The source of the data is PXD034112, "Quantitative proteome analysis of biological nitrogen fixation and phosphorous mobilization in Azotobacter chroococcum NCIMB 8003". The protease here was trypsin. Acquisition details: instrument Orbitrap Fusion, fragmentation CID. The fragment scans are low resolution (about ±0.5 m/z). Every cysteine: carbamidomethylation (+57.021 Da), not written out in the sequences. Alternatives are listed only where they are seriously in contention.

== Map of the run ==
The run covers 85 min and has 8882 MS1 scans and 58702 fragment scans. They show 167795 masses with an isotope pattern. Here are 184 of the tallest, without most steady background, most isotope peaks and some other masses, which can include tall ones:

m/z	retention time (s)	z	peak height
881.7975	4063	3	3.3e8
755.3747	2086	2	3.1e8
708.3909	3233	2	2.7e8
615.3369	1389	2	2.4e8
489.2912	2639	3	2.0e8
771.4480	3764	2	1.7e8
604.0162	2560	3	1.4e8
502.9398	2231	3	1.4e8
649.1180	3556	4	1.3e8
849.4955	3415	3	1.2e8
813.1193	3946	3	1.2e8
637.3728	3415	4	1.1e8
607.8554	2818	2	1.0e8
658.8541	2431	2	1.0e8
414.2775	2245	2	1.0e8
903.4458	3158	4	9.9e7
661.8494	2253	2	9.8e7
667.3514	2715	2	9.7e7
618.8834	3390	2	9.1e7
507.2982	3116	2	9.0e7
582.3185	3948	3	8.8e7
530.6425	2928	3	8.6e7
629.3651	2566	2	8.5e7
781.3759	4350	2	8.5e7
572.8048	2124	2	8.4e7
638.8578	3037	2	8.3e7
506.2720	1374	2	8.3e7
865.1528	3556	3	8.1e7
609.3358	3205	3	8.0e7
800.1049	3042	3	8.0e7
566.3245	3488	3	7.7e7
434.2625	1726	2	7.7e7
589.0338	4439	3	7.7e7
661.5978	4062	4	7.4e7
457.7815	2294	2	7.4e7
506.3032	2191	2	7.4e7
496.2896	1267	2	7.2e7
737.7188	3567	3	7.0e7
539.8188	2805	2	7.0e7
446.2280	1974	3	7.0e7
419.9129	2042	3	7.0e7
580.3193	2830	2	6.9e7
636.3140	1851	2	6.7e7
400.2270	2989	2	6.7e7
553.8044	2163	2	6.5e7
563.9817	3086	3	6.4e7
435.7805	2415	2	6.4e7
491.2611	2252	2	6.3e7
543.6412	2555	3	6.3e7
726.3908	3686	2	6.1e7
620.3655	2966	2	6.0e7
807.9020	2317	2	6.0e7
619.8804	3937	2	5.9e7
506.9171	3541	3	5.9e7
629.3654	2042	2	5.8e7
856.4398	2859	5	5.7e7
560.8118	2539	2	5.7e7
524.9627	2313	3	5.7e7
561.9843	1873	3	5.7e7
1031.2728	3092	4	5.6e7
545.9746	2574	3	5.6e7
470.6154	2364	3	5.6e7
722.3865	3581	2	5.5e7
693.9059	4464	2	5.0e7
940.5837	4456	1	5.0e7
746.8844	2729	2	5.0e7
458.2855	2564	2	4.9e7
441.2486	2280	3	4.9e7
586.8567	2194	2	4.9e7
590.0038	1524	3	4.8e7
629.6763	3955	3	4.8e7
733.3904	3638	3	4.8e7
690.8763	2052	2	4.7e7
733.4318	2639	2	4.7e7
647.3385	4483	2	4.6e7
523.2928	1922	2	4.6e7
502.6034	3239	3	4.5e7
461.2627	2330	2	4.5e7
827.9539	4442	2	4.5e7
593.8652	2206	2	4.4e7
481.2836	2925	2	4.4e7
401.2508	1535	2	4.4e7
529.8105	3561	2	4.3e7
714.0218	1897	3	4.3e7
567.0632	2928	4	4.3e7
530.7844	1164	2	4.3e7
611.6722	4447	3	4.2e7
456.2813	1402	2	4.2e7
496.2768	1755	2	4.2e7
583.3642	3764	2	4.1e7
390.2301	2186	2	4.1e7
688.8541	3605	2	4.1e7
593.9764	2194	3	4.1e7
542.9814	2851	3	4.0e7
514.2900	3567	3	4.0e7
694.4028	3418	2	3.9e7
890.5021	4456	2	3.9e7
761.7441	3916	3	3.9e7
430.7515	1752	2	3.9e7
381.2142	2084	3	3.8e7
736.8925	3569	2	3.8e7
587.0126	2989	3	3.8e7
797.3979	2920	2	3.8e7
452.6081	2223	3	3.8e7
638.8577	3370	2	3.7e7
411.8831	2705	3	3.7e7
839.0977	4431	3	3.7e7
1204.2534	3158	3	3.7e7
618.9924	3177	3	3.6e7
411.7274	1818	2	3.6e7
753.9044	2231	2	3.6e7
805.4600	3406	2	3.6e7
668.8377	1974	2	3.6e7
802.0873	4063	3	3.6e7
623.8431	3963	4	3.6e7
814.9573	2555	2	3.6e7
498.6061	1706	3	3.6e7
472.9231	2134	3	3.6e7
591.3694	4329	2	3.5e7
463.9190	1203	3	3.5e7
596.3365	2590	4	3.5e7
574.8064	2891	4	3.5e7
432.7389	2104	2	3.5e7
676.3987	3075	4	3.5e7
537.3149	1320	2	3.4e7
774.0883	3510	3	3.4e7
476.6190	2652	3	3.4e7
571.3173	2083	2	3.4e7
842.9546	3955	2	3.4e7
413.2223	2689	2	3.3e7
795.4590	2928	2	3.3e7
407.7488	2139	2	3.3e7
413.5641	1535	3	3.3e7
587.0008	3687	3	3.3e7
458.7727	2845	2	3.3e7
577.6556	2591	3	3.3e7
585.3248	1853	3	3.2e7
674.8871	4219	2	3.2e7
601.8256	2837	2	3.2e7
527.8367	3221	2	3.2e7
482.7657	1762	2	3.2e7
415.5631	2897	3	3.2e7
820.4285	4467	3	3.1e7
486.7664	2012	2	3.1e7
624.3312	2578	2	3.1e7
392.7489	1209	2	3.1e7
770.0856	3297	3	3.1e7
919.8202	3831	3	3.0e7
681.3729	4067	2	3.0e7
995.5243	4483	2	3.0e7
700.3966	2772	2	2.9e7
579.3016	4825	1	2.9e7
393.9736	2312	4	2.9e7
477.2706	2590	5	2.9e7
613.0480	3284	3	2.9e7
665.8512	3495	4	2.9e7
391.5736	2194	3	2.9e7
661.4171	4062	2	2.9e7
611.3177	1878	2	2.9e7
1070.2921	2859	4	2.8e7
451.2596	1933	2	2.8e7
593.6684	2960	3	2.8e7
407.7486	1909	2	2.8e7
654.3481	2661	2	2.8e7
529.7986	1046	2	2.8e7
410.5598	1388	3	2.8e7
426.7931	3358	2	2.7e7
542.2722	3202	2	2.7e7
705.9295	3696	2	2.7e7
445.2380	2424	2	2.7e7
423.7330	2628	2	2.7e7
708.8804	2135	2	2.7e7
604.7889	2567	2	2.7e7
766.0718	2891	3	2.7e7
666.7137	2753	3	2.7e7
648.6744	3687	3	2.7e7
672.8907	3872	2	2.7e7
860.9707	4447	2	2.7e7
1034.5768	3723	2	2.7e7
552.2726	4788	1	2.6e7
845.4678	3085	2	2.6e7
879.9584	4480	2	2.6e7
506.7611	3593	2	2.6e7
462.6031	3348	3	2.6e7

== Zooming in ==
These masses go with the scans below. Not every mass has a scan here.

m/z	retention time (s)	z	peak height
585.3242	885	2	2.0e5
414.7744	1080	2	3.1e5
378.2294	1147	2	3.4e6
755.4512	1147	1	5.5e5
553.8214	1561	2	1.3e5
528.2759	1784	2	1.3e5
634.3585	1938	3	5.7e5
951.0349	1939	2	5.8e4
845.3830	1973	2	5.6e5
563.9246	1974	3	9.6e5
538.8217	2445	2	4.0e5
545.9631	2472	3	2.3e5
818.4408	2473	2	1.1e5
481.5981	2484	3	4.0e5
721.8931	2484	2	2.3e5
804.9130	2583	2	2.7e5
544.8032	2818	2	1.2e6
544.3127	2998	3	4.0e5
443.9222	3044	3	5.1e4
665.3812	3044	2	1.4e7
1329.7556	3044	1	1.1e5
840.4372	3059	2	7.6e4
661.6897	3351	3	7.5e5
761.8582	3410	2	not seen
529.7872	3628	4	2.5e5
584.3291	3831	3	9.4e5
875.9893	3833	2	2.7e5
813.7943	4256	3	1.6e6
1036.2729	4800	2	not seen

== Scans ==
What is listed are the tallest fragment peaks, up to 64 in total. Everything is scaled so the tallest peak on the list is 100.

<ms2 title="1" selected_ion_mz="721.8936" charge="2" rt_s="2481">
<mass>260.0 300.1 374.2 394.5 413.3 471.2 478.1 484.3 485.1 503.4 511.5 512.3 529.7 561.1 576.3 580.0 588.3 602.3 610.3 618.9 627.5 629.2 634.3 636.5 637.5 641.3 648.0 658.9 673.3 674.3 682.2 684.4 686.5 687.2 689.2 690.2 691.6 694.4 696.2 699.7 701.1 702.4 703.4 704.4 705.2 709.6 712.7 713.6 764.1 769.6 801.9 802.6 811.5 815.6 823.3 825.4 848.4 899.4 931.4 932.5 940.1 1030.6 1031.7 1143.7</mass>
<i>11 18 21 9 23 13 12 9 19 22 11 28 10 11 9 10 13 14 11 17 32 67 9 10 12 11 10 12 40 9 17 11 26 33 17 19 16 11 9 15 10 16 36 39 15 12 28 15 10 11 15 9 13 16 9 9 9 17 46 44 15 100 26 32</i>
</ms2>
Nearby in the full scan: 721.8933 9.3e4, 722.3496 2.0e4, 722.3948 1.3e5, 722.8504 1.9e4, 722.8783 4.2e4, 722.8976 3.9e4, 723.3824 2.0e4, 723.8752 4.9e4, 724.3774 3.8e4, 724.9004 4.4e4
Assigned peaks: y3 = 374.2; y4 = 503.4; y5 = 602.3; y6 = 673.3; y8 = 931.4; y9 = 1030.6; y10 = 1143.7; y11^2 = 636.5; b3 = 300.1; b4 = 413.3; b5 = 512.3; b6 = 641.3; b8-H2O = 823.3; a5 = 484.3; y6 13C = 674.3; y9 13C = 1031.7
Candidate: GNQIVEEAVEKAR (prob. 99%)

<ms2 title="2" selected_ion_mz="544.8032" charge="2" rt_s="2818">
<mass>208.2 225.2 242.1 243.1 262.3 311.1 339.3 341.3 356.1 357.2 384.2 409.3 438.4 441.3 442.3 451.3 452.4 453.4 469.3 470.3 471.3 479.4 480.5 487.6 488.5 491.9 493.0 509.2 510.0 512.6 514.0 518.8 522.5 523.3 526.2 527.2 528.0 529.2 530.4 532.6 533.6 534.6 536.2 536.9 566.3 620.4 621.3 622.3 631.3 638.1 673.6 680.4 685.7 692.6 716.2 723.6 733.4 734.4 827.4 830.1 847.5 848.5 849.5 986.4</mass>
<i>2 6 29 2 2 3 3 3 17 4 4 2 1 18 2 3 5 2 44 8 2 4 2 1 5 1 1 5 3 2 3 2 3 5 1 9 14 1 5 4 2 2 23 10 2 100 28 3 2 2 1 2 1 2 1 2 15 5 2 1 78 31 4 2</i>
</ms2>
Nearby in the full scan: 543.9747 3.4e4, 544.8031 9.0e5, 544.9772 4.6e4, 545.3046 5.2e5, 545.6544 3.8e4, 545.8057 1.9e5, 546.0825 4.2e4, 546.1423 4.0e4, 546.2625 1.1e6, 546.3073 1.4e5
Assigned peaks: y3 = 409.3; y4 = 523.3; y5 = 620.4; y6 = 733.4; y7 = 847.5; y8^2 = 488.5; b2 = 242.1; b3 = 356.1; b4 = 469.3; b5 = 566.3; b6 = 680.4; b7 = 827.4; b2-NH3 = 225.2; b3-NH3 = 339.3; b4-H2O = 451.3; b4-NH3 = 452.4; a4 = 441.3; b3 13C = 357.2; b4 13C = 470.3; y5 13C = 621.3; y6 13C = 734.4; y7 13C = 848.5
Candidate: LQNLPNFSR (prob. 99%)

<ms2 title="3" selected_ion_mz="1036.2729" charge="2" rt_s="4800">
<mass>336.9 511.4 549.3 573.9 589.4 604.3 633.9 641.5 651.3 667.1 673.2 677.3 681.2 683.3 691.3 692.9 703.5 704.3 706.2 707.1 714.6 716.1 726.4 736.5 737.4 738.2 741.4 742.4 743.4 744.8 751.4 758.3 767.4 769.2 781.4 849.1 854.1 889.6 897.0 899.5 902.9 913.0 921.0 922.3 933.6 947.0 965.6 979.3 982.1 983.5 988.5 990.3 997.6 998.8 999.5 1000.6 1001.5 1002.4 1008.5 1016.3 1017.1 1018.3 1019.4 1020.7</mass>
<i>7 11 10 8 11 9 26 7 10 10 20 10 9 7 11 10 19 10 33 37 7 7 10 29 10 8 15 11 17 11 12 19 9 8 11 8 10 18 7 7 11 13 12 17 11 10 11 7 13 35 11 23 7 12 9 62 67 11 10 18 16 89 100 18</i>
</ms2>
Assigned peaks: none made
Candidate: none found

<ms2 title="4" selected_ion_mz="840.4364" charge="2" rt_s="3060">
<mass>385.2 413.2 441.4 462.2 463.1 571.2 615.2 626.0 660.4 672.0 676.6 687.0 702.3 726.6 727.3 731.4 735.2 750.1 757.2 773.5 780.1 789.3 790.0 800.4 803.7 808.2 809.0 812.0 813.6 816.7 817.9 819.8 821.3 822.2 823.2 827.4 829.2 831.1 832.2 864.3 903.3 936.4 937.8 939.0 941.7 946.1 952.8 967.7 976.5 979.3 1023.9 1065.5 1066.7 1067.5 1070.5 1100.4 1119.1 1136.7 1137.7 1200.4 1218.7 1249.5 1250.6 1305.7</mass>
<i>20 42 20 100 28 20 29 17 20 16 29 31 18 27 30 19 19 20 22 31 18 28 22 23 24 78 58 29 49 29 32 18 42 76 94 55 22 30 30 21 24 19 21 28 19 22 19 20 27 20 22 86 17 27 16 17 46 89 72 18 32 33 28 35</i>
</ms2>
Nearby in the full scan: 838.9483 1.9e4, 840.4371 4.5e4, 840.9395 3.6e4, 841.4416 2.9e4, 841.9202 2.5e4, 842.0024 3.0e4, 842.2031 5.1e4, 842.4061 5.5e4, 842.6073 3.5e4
Assigned peaks: y4 = 462.2; y6 = 676.6; y8 = 864.3; y10 = 1065.5; y11 = 1136.7; y12 = 1249.5; b6 = 615.2; b7 = 702.3; b12 = 1218.7; b13 = 1305.7; b4-H2O = 413.2; precursor-H2O^2 = 831.1; y4 13C = 463.1; y10 13C = 1066.7; y11 13C = 1137.7; y12 13C = 1250.6
Candidate: EDSVIASNTSTISISR (prob. 99%)

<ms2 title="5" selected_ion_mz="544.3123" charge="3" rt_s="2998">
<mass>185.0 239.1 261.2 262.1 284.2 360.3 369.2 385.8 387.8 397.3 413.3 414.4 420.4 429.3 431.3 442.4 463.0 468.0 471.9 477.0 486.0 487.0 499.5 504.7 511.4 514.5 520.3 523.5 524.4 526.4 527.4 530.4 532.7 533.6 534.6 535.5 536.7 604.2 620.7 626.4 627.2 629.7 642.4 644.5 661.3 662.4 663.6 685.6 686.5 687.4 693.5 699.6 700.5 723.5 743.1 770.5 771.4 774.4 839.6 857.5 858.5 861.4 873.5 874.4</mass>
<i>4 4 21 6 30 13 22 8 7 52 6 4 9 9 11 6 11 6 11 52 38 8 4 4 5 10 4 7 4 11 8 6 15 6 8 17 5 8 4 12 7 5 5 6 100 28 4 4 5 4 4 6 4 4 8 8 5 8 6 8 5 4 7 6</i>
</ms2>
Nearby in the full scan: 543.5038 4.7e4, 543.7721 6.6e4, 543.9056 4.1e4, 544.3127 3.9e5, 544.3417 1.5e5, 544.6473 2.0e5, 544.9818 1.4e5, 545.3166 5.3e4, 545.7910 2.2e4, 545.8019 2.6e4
Assigned peaks: y5 = 604.2; y6 = 661.3; y7 = 774.4; y8 = 861.4; y8^2 = 431.3; b4 = 442.4; b6 = 642.4; b8 = 770.5; b8^2 = 385.8; b9 = 857.5; b9^2 = 429.3; b10^2 = 486.0; b11^2 = 514.5; b9-H2O^2 = 420.4; b10-H2O^2 = 477.0; y6 13C = 662.4; b9 13C = 858.5
Candidate: KISLVTGASLGNDLDK (prob. 99%)

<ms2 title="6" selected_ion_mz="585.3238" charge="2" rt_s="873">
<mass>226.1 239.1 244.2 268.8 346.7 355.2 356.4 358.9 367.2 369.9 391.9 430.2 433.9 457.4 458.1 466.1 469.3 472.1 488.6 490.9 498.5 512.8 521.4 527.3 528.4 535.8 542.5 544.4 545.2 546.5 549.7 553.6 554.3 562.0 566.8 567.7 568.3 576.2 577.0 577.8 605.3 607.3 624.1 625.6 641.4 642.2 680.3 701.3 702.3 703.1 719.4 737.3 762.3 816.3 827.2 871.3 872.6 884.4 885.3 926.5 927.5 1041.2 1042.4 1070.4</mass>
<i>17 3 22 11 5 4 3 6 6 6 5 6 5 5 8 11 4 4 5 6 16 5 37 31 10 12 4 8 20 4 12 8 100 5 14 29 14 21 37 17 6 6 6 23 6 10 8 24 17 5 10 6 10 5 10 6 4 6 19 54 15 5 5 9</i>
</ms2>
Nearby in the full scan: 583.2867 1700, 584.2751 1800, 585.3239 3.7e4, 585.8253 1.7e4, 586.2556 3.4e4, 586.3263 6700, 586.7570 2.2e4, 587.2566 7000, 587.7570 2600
Assigned peaks: y2 = 244.2; y4 = 469.3; y8 = 884.4; y10^2 = 535.8; b5 = 430.2; b6 = 545.2; b7 = 701.3; b9 = 926.5; y2-H2O = 226.1; precursor-H2O^2 = 576.2; b9 13C = 927.5
Candidate: VADSGDRPKPK (prob. 65%)

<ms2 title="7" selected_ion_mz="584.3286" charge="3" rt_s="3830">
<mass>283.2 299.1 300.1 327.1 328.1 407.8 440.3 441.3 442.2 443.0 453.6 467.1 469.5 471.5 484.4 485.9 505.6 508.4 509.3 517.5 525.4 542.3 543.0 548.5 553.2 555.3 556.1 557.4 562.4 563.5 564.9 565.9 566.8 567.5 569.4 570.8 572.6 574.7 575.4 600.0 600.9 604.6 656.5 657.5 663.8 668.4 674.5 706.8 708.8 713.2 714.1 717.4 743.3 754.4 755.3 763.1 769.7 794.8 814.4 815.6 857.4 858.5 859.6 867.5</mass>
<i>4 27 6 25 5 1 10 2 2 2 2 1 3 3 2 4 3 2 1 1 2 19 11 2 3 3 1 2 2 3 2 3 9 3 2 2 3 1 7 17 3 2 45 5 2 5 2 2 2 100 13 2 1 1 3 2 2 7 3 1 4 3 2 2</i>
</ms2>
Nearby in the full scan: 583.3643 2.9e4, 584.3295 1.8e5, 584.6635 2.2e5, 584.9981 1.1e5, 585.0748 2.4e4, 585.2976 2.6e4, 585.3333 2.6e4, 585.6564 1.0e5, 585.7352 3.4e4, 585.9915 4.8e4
Assigned peaks: y7 = 814.4; y8^2 = 485.9; y9^2 = 542.3; y10^2 = 600.0; y11^2 = 656.5; y12^2 = 713.2; b2 = 327.1; b3 = 440.3; b4 = 553.2; b5 = 668.4; b7^2 = 469.5; a2 = 299.1; b3 13C = 441.3; y7 13C = 815.6
Candidate: YYILDLRPENSLVR (prob. 95%)

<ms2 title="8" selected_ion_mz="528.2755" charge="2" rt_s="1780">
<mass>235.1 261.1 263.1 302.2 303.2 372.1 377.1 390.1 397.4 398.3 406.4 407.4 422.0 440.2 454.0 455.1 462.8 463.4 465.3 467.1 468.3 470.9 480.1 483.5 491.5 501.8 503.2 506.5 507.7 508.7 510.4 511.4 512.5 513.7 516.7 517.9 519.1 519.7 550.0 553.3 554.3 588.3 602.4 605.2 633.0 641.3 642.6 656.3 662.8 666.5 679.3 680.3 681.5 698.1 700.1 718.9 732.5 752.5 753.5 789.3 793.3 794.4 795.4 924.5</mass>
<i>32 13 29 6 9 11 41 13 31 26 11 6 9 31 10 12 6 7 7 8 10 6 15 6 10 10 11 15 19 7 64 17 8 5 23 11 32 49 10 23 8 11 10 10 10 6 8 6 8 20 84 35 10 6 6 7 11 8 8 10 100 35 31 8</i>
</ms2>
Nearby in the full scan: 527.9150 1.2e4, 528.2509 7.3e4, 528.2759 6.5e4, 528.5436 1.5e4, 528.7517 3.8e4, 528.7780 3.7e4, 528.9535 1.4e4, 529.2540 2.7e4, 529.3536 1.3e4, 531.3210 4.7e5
Assigned peaks: y2 = 303.2; y3 = 440.2; y4 = 553.3; y5 = 666.5; y6 = 795.4; y7 = 924.5; y7^2 = 462.8; b2 = 261.1; b3 = 390.1; b4 = 503.2; b6 = 753.5; b3-H2O = 372.1; a5 = 588.3; precursor-H2O^2 = 519.7; y4 13C = 554.3
Candidate: MEELLHQR (prob. 99%)

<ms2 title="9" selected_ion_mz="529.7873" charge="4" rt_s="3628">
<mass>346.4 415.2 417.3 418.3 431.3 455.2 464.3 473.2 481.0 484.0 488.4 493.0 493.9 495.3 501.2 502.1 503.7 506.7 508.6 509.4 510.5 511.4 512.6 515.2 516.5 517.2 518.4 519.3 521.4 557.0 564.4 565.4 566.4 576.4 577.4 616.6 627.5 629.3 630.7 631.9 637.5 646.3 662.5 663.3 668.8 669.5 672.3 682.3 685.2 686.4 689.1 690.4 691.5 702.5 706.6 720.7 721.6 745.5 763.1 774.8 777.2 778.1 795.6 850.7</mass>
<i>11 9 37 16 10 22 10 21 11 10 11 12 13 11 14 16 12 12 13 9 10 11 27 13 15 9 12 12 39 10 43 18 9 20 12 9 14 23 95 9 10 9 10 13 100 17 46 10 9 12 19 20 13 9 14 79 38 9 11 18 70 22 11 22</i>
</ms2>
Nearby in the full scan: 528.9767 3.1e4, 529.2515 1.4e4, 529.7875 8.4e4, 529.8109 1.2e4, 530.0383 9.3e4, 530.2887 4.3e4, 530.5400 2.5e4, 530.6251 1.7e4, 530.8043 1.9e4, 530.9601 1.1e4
Assigned peaks: y3 = 346.4; y4 = 417.3; y5 = 564.4; y16^3 = 630.7; y17^3 = 668.8; b10^2 = 627.5; b12^2 = 720.7; b13^2 = 777.2; y5 13C = 565.4
Candidate: INYHAFEQHLDALFAAKK (prob. 75%)

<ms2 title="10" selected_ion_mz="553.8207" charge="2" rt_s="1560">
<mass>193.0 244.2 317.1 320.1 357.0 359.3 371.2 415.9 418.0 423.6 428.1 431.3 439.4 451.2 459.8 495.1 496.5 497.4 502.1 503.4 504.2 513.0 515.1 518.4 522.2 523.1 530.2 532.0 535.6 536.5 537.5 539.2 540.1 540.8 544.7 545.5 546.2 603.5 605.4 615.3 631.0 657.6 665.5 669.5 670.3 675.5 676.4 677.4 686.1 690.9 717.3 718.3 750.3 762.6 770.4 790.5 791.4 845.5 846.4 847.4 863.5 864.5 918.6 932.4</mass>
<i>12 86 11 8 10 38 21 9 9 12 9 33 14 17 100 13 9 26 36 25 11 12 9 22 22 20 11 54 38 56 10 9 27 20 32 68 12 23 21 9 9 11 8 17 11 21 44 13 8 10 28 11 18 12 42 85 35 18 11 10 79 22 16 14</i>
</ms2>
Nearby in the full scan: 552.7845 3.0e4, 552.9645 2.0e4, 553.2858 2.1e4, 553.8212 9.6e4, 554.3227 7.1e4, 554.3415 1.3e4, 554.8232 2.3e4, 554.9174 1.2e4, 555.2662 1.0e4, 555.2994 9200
Assigned peaks: y2 = 244.2; y5 = 605.4; y6 = 676.4; y7 = 790.5; y8 = 918.6; y8^2 = 459.8; y9^2 = 503.4; b3 = 317.1; b4 = 431.3; b5 = 502.1; b6 = 603.5; b7 = 750.3; b8 = 863.5; b8-H2O = 845.5; precursor-H2O^2 = 544.7; y6 13C = 677.4; y7 13C = 791.4; b8 13C = 864.5
Candidate: TSKNATFIPK (prob. 99%)

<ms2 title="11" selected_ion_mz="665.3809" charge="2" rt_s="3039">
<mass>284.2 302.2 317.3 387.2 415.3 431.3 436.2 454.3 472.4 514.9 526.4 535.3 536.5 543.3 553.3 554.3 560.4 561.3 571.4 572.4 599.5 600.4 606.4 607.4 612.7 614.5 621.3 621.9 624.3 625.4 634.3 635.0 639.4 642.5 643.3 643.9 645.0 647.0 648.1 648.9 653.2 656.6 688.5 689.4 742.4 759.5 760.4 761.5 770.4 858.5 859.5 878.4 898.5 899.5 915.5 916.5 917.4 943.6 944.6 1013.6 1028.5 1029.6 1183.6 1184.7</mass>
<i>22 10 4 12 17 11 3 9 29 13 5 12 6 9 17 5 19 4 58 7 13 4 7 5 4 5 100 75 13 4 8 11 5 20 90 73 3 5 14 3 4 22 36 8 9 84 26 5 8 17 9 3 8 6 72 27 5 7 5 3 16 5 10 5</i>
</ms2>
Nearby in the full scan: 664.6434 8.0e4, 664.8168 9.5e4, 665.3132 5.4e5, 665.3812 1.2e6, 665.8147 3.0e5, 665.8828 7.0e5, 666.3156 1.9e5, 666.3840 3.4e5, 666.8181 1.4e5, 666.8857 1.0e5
Assigned peaks: y3 = 317.3; y4 = 431.3; y5 = 560.4; y6 = 688.5; y7 = 759.5; y8 = 858.5; y9 = 915.5; y10 = 1028.5; y10^2 = 514.9; y12^2 = 621.9; b3 = 302.2; b4 = 415.3; b5 = 472.4; b6 = 571.4; b7 = 642.5; b8 = 770.4; b10 = 1013.6; b12 = 1183.6; y5-NH3 = 543.3; y7-NH3 = 742.4; y9-NH3 = 898.5; b3-H2O = 284.2; b5-H2O = 454.3; b6-H2O = 553.3; a7 = 614.5; precursor-H2O^2 = 656.6; b6-H2O 13C = 554.3; y5 13C = 561.3; b6 13C = 572.4; y6 13C = 689.4; y7 13C = 760.4; y8 13C = 859.5; y9 13C = 916.5; y10 13C = 1029.6; b12 13C = 1184.7
Candidate: STLLGVAQENGIK (prob. 99%)

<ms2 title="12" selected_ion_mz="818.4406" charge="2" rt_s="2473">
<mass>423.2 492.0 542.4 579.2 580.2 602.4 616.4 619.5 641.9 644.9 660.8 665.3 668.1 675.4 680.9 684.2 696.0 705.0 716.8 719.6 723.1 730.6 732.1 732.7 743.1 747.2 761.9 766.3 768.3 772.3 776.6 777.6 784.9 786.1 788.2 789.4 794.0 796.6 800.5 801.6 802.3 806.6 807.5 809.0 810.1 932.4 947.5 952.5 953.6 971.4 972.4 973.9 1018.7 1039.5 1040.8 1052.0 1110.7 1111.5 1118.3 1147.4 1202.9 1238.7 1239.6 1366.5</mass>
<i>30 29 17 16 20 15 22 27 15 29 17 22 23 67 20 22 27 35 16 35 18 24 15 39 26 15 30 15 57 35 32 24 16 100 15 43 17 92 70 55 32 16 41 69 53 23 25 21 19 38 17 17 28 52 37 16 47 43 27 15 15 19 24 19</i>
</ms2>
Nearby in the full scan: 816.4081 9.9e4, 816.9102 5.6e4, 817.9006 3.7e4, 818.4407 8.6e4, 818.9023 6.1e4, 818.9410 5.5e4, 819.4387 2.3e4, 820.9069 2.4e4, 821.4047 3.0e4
Assigned peaks: y6 = 619.5; y8 = 789.4; y9 = 952.5; y10 = 1039.5; y11 = 1110.7; y12 = 1238.7; y14^2 = 719.6; y15^2 = 768.3; y6-NH3 = 602.4; b6-NH3 = 580.2; y13^2 or b7 = 684.2
Candidate: TPAQKASYGIGLNMGK (prob. 99%)

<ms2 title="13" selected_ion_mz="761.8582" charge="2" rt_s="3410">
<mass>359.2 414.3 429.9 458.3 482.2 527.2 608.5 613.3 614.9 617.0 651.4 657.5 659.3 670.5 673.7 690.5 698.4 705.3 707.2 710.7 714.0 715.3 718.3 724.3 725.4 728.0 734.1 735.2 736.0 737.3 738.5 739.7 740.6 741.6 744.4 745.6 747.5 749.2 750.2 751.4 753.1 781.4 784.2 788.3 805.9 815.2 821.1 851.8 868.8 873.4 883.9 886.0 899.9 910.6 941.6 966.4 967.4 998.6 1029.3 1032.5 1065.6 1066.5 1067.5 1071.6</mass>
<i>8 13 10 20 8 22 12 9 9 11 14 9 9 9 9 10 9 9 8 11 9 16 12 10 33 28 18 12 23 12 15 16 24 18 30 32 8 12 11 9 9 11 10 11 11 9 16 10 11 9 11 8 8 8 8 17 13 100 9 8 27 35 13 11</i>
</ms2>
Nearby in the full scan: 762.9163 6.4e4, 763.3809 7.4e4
Assigned peaks: y5 = 651.4; y8 = 966.4; y9 = 1065.6; b4 = 359.2; b5 = 458.3; b8-H2O = 725.4; precursor-H2O^2 = 753.1
Candidate: AGDDVVDAEFEEVK (prob. 90%)

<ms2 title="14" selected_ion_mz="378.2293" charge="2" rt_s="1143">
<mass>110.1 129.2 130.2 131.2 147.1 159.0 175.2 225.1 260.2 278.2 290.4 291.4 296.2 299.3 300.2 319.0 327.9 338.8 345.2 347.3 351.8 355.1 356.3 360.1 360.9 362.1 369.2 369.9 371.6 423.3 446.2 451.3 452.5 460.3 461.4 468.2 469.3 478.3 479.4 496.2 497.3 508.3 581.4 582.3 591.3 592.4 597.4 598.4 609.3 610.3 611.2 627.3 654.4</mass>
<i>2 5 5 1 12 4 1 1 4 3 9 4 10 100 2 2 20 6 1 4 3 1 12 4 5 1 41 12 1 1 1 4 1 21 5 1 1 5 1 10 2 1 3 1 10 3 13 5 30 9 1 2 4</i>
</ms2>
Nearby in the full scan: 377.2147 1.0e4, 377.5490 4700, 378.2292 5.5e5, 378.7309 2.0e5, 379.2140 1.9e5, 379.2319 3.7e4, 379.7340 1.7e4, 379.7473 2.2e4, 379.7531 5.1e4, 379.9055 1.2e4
Assigned peaks: y1 = 147.1; y2 = 260.2; y4 = 460.3; y5 = 597.4; y5^2 = 299.3; y6 = 654.4; y6^2 = 327.9; b2 = 159.0; b3 = 296.2; b5 = 496.2; b6 = 609.3; y1-H2O = 129.2; y3-NH3 = 356.3; y5-H2O^2 = 290.4; b3-H2O = 278.2; b5-H2O = 478.3; b6-H2O = 591.3; a6 = 581.4; precursor-H2O^2 = 369.2; y4 13C = 461.4; b5-H2O 13C = 479.4; b5 13C = 497.3; b6-H2O 13C = 592.4; y5 13C = 598.4; b6 13C = 610.3
Candidate: TGHSLIK (prob. 95%)

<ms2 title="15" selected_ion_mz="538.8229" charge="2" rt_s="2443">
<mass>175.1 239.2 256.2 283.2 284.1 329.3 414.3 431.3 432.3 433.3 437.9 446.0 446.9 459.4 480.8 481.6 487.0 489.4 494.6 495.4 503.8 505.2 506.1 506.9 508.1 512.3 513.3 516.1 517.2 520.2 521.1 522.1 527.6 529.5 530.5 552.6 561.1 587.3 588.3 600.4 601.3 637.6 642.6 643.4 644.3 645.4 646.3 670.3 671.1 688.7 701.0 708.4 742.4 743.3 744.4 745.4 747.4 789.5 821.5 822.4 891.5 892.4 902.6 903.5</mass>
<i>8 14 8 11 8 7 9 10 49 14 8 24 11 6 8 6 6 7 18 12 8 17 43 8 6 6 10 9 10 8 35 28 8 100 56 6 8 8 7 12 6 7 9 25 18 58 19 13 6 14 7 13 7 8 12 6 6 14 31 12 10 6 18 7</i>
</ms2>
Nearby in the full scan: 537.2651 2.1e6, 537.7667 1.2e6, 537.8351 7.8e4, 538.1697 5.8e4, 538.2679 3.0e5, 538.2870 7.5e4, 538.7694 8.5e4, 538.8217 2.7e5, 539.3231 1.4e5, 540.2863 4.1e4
Assigned peaks: y1 = 175.1; y4 = 432.3; y6 = 708.4; y7 = 821.5; y8^2 = 489.4; b2 = 256.2; b5 = 645.4; b7 = 789.5; b8 = 902.6; y4-H2O = 414.3; b2-NH3 = 239.2; precursor-H2O^2 = 529.5; y4 13C = 433.3; b5 13C = 646.3; y7 13C = 822.4; b8 13C = 903.5
Candidate: VRLFESGLR (prob. 99%)

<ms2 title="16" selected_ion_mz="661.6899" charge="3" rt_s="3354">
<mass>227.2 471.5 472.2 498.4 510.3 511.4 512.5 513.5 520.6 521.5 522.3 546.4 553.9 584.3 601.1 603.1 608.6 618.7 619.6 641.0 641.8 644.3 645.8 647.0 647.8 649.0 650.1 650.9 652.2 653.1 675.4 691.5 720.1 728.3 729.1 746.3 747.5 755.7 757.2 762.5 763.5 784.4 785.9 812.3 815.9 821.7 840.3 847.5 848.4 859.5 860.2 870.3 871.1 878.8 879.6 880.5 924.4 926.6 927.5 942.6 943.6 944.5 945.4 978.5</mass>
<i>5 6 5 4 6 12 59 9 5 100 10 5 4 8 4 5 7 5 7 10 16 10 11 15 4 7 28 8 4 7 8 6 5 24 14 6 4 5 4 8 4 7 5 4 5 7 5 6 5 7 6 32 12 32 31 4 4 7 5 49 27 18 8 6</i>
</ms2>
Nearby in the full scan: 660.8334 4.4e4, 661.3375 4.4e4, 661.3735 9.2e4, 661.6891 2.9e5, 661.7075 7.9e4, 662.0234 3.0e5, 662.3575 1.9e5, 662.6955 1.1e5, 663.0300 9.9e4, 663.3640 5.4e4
Assigned peaks: y4 = 546.4; y5 = 675.4; y6 = 746.3; y7 = 847.5; y9^2 = 521.5; y14^2 = 821.7; y15^2 = 878.8; b2 = 227.2; b5 = 584.3; b8 = 942.6; y6-H2O = 728.3; y9-H2O^2 = 512.5; b9-H2O^2 = 511.4; b12-H2O^2 = 645.8; b8 13C = 943.6
Candidate: LLDELKETPPTAEELER (prob. 99%)

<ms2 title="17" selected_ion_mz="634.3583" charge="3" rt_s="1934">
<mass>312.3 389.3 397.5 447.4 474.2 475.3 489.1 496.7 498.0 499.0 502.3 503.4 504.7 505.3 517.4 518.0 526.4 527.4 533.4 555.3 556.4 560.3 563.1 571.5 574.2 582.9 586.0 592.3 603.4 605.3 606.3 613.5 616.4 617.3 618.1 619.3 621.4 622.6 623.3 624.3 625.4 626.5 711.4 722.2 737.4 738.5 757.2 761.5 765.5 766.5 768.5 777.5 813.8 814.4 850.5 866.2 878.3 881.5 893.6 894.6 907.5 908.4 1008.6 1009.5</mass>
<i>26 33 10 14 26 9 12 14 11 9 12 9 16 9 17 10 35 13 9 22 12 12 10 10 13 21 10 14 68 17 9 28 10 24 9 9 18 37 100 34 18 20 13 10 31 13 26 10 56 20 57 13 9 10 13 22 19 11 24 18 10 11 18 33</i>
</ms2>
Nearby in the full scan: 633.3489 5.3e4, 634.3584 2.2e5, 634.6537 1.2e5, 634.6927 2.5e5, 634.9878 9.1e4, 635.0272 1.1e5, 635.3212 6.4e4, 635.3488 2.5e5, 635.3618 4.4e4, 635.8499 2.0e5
Assigned peaks: y3 = 389.3; y5 = 623.3; y6 = 737.4; y7 = 850.5; y8 = 907.5; y9 = 1008.6; y9^2 = 504.7; y15^2 = 866.2; b5 = 555.3; b7 = 765.5; b8 = 893.6; b8^2 = 447.4; b9^2 = 498.0; b11^2 = 582.9; b14^2 = 757.2; y5-H2O = 605.3; y4 or b10^2 = 526.4; y5 13C = 624.3; y6 13C = 738.5; b7 13C = 766.5
Candidate: VAERVPLQTGLNPHNQK (prob. 99%)

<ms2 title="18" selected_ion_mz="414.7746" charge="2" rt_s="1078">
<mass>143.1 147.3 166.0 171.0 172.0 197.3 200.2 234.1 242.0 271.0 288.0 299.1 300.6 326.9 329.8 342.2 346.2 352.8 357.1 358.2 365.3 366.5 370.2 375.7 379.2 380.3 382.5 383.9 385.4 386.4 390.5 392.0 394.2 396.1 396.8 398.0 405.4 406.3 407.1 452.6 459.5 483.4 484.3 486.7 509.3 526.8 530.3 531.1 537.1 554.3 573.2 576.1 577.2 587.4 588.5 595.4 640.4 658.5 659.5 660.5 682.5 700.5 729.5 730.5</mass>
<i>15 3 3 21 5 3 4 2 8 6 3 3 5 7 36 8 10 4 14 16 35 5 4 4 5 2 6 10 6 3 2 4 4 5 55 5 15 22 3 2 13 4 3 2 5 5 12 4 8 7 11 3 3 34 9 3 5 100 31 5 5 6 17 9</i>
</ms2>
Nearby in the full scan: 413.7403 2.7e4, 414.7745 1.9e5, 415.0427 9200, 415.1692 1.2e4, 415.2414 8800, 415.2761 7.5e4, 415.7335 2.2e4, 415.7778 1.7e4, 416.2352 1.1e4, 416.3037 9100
Assigned peaks: y3 = 346.2; y4 = 459.5; y5 = 530.3; y6 = 587.4; y7 = 658.5; y7^2 = 329.8; y8 = 729.5; y8^2 = 365.3; b2 = 171.0; b3 = 242.0; b4 = 299.1; b5 = 370.2; b6 = 483.4; b7 = 554.3; b8 = 682.5; a2 = 143.1; y5 13C = 531.1; y6 13C = 588.5; y7 13C = 659.5; y8 13C = 730.5
Candidate: VAAGAIAKK (prob. 99%)

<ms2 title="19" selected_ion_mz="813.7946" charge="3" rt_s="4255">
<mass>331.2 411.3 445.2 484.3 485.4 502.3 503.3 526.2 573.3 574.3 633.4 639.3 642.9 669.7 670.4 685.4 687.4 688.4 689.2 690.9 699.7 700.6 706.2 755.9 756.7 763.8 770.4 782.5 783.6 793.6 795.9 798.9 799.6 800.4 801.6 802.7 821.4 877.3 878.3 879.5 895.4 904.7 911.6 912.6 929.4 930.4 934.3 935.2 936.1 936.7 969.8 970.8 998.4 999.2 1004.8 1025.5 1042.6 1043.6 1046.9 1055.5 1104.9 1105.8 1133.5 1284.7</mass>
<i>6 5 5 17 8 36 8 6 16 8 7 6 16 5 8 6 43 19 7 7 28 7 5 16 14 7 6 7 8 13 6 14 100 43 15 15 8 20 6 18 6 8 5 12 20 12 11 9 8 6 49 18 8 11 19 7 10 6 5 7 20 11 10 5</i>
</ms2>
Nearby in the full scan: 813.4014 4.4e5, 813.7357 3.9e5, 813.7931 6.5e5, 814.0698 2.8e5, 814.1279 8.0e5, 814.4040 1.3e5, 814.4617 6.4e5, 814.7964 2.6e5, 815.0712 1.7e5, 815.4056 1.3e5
Assigned peaks: y3 = 331.2; y4 = 445.2; y5 = 502.3; y6 = 573.3; y7 = 687.4; y8 = 800.4; y9 = 929.4; y10 = 1042.6; b10 = 1043.6; b12 = 1284.7; b13^2 = 699.7; b14^2 = 755.9; b16^2 = 877.3; b17^2 = 934.3; b18^2 = 969.8; b19^2 = 998.4; b21^2 = 1104.9; b22^2 = 1133.5; y5-H2O = 484.3; y5 13C = 503.3; y6 13C = 574.3; y7 13C = 688.4; y8 13C = 801.6; y9 13C = 930.4
Candidate: GTFVLDPQGKIQIIELNAGNVGR (prob. 99%)

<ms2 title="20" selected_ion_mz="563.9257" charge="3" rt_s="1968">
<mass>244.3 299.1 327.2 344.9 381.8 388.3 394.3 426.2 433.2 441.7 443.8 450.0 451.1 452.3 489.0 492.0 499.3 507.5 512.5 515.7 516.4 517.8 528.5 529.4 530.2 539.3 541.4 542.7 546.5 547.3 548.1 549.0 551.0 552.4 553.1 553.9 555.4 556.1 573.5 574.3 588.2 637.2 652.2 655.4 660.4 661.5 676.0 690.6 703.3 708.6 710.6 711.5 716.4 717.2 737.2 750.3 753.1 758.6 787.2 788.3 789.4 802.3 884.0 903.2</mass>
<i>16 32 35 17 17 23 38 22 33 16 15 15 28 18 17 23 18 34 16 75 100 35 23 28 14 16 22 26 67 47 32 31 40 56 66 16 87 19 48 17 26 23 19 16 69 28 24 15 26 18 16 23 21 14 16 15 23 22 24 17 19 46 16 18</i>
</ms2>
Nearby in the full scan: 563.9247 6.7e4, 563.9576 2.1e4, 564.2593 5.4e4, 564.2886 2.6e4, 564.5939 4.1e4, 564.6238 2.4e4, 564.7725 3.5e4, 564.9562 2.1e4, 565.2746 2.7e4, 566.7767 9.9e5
Assigned peaks: y3 = 388.3; y4 = 516.4; y5 = 573.5; y6 = 660.4; y7 = 789.4; b4 = 553.1; b5 = 716.4; b6^2 = 394.3; b8^2 = 515.7; b13^2 = 758.6; y5-H2O = 555.4; y5 13C = 574.3; y6 13C = 661.5
Candidate: HWNDYANESGQNVR (prob. 99%)

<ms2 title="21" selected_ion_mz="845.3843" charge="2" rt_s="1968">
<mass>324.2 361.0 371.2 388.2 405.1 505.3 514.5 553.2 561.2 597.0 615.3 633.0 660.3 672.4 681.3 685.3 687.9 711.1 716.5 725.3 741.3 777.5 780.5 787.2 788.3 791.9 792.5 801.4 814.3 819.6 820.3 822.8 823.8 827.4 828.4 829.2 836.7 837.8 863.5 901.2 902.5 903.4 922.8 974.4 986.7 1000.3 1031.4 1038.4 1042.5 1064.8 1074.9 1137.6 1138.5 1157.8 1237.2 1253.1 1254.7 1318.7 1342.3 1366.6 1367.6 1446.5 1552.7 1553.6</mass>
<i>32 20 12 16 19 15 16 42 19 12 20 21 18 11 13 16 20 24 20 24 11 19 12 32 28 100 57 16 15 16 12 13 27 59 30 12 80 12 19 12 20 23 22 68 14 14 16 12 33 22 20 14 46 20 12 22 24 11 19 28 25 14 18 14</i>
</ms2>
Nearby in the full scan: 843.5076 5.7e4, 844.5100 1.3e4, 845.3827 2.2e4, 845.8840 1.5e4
Same neutral mass as scan 20, in a different charge state and at about the same time. Shared peaks include scan 20's b4, y3 and y6.
Assigned peaks: y3 = 388.2; y6 = 660.3; y8 = 903.4; y9 = 974.4; y10 = 1137.6; y12 = 1366.6; y13 = 1552.7; b2 = 324.2; b4 = 553.2; b6 = 787.2; b7 = 901.2; precursor-H2O^2 = 836.7; y12 13C = 1367.6; y13 13C = 1553.6
Candidate: HWNDYANESGQNVR (prob. 99%)

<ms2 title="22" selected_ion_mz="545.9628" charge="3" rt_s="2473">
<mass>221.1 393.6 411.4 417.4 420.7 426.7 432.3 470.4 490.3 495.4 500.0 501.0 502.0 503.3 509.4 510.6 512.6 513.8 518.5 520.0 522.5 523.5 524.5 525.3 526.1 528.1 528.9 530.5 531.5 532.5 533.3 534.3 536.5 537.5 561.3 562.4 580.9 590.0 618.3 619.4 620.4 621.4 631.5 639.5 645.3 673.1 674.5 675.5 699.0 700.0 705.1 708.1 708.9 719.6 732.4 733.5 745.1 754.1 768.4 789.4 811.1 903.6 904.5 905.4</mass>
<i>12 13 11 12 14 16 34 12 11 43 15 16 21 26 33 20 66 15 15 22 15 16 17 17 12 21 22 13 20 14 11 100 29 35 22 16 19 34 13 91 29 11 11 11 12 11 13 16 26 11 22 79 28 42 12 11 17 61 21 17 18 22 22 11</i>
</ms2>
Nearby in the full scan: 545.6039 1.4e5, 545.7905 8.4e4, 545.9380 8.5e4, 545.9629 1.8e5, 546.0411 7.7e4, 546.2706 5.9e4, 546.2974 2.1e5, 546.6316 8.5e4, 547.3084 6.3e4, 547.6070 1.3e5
The same neutral mass as scan 12, in a different charge state and at about the same time. The peaks in common include that scan's y6, y8 and y14^2.
Assigned peaks: y6 = 619.4; y7 = 732.4; y8 = 789.4; y14^2 = 719.6; y15^3 = 512.6; b9 = 904.5; b10^2 = 509.4; b11^2 = 537.5; b14-H2O^2 = 708.1; y6 13C = 620.4; b9 13C = 905.4
Candidate: TPAQKASYGIGLNMGK (prob. 98%)

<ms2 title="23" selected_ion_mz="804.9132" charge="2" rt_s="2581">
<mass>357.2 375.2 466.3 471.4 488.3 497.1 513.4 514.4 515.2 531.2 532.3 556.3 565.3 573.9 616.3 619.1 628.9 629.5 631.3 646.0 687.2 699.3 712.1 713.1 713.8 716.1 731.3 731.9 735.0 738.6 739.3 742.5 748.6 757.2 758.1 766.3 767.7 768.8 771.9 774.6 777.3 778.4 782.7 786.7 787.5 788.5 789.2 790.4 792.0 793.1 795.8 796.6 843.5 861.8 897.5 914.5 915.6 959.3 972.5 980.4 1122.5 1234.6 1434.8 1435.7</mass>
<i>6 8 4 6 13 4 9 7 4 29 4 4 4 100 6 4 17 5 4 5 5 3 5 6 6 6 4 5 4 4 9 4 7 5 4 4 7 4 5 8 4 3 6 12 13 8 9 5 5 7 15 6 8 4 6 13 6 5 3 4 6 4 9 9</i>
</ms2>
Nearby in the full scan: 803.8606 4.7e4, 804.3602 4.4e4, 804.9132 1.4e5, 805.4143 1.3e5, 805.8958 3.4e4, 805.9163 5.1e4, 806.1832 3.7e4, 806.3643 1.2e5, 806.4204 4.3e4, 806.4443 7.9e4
Assigned peaks: none made
Candidate: none found

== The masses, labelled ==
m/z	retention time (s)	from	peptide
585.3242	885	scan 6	VADSGDRPKPK (uncertain)
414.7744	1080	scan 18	VAAGAIAKK
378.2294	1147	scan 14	TGHSLIK
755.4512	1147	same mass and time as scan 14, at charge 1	TGHSLIK
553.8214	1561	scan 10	TSKNATFIPK
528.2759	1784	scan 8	MEELLHQR
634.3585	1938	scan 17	VAERVPLQTGLNPHNQK
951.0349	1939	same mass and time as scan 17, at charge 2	VAERVPLQTGLNPHNQK
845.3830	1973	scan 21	HWNDYANESGQNVR
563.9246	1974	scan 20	HWNDYANESGQNVR
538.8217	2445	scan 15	VRLFESGLR
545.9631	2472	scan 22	TPAQKASYGIGLNMGK
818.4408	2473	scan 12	TPAQKASYGIGLNMGK
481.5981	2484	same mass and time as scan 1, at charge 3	GNQIVEEAVEKAR
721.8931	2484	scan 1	GNQIVEEAVEKAR
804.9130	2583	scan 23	unassigned
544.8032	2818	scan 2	LQNLPNFSR
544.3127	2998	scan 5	KISLVTGASLGNDLDK
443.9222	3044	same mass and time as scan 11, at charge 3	STLLGVAQENGIK
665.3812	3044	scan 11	STLLGVAQENGIK
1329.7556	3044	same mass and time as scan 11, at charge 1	STLLGVAQENGIK
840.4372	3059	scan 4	EDSVIASNTSTISISR
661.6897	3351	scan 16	LLDELKETPPTAEELER
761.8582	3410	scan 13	AGDDVVDAEFEEVK
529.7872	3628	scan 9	INYHAFEQHLDALFAAKK (uncertain)
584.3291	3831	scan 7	YYILDLRPENSLVR
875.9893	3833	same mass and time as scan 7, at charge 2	YYILDLRPENSLVR
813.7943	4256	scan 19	GTFVLDPQGKIQIIELNAGNVGR
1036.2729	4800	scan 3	unassigned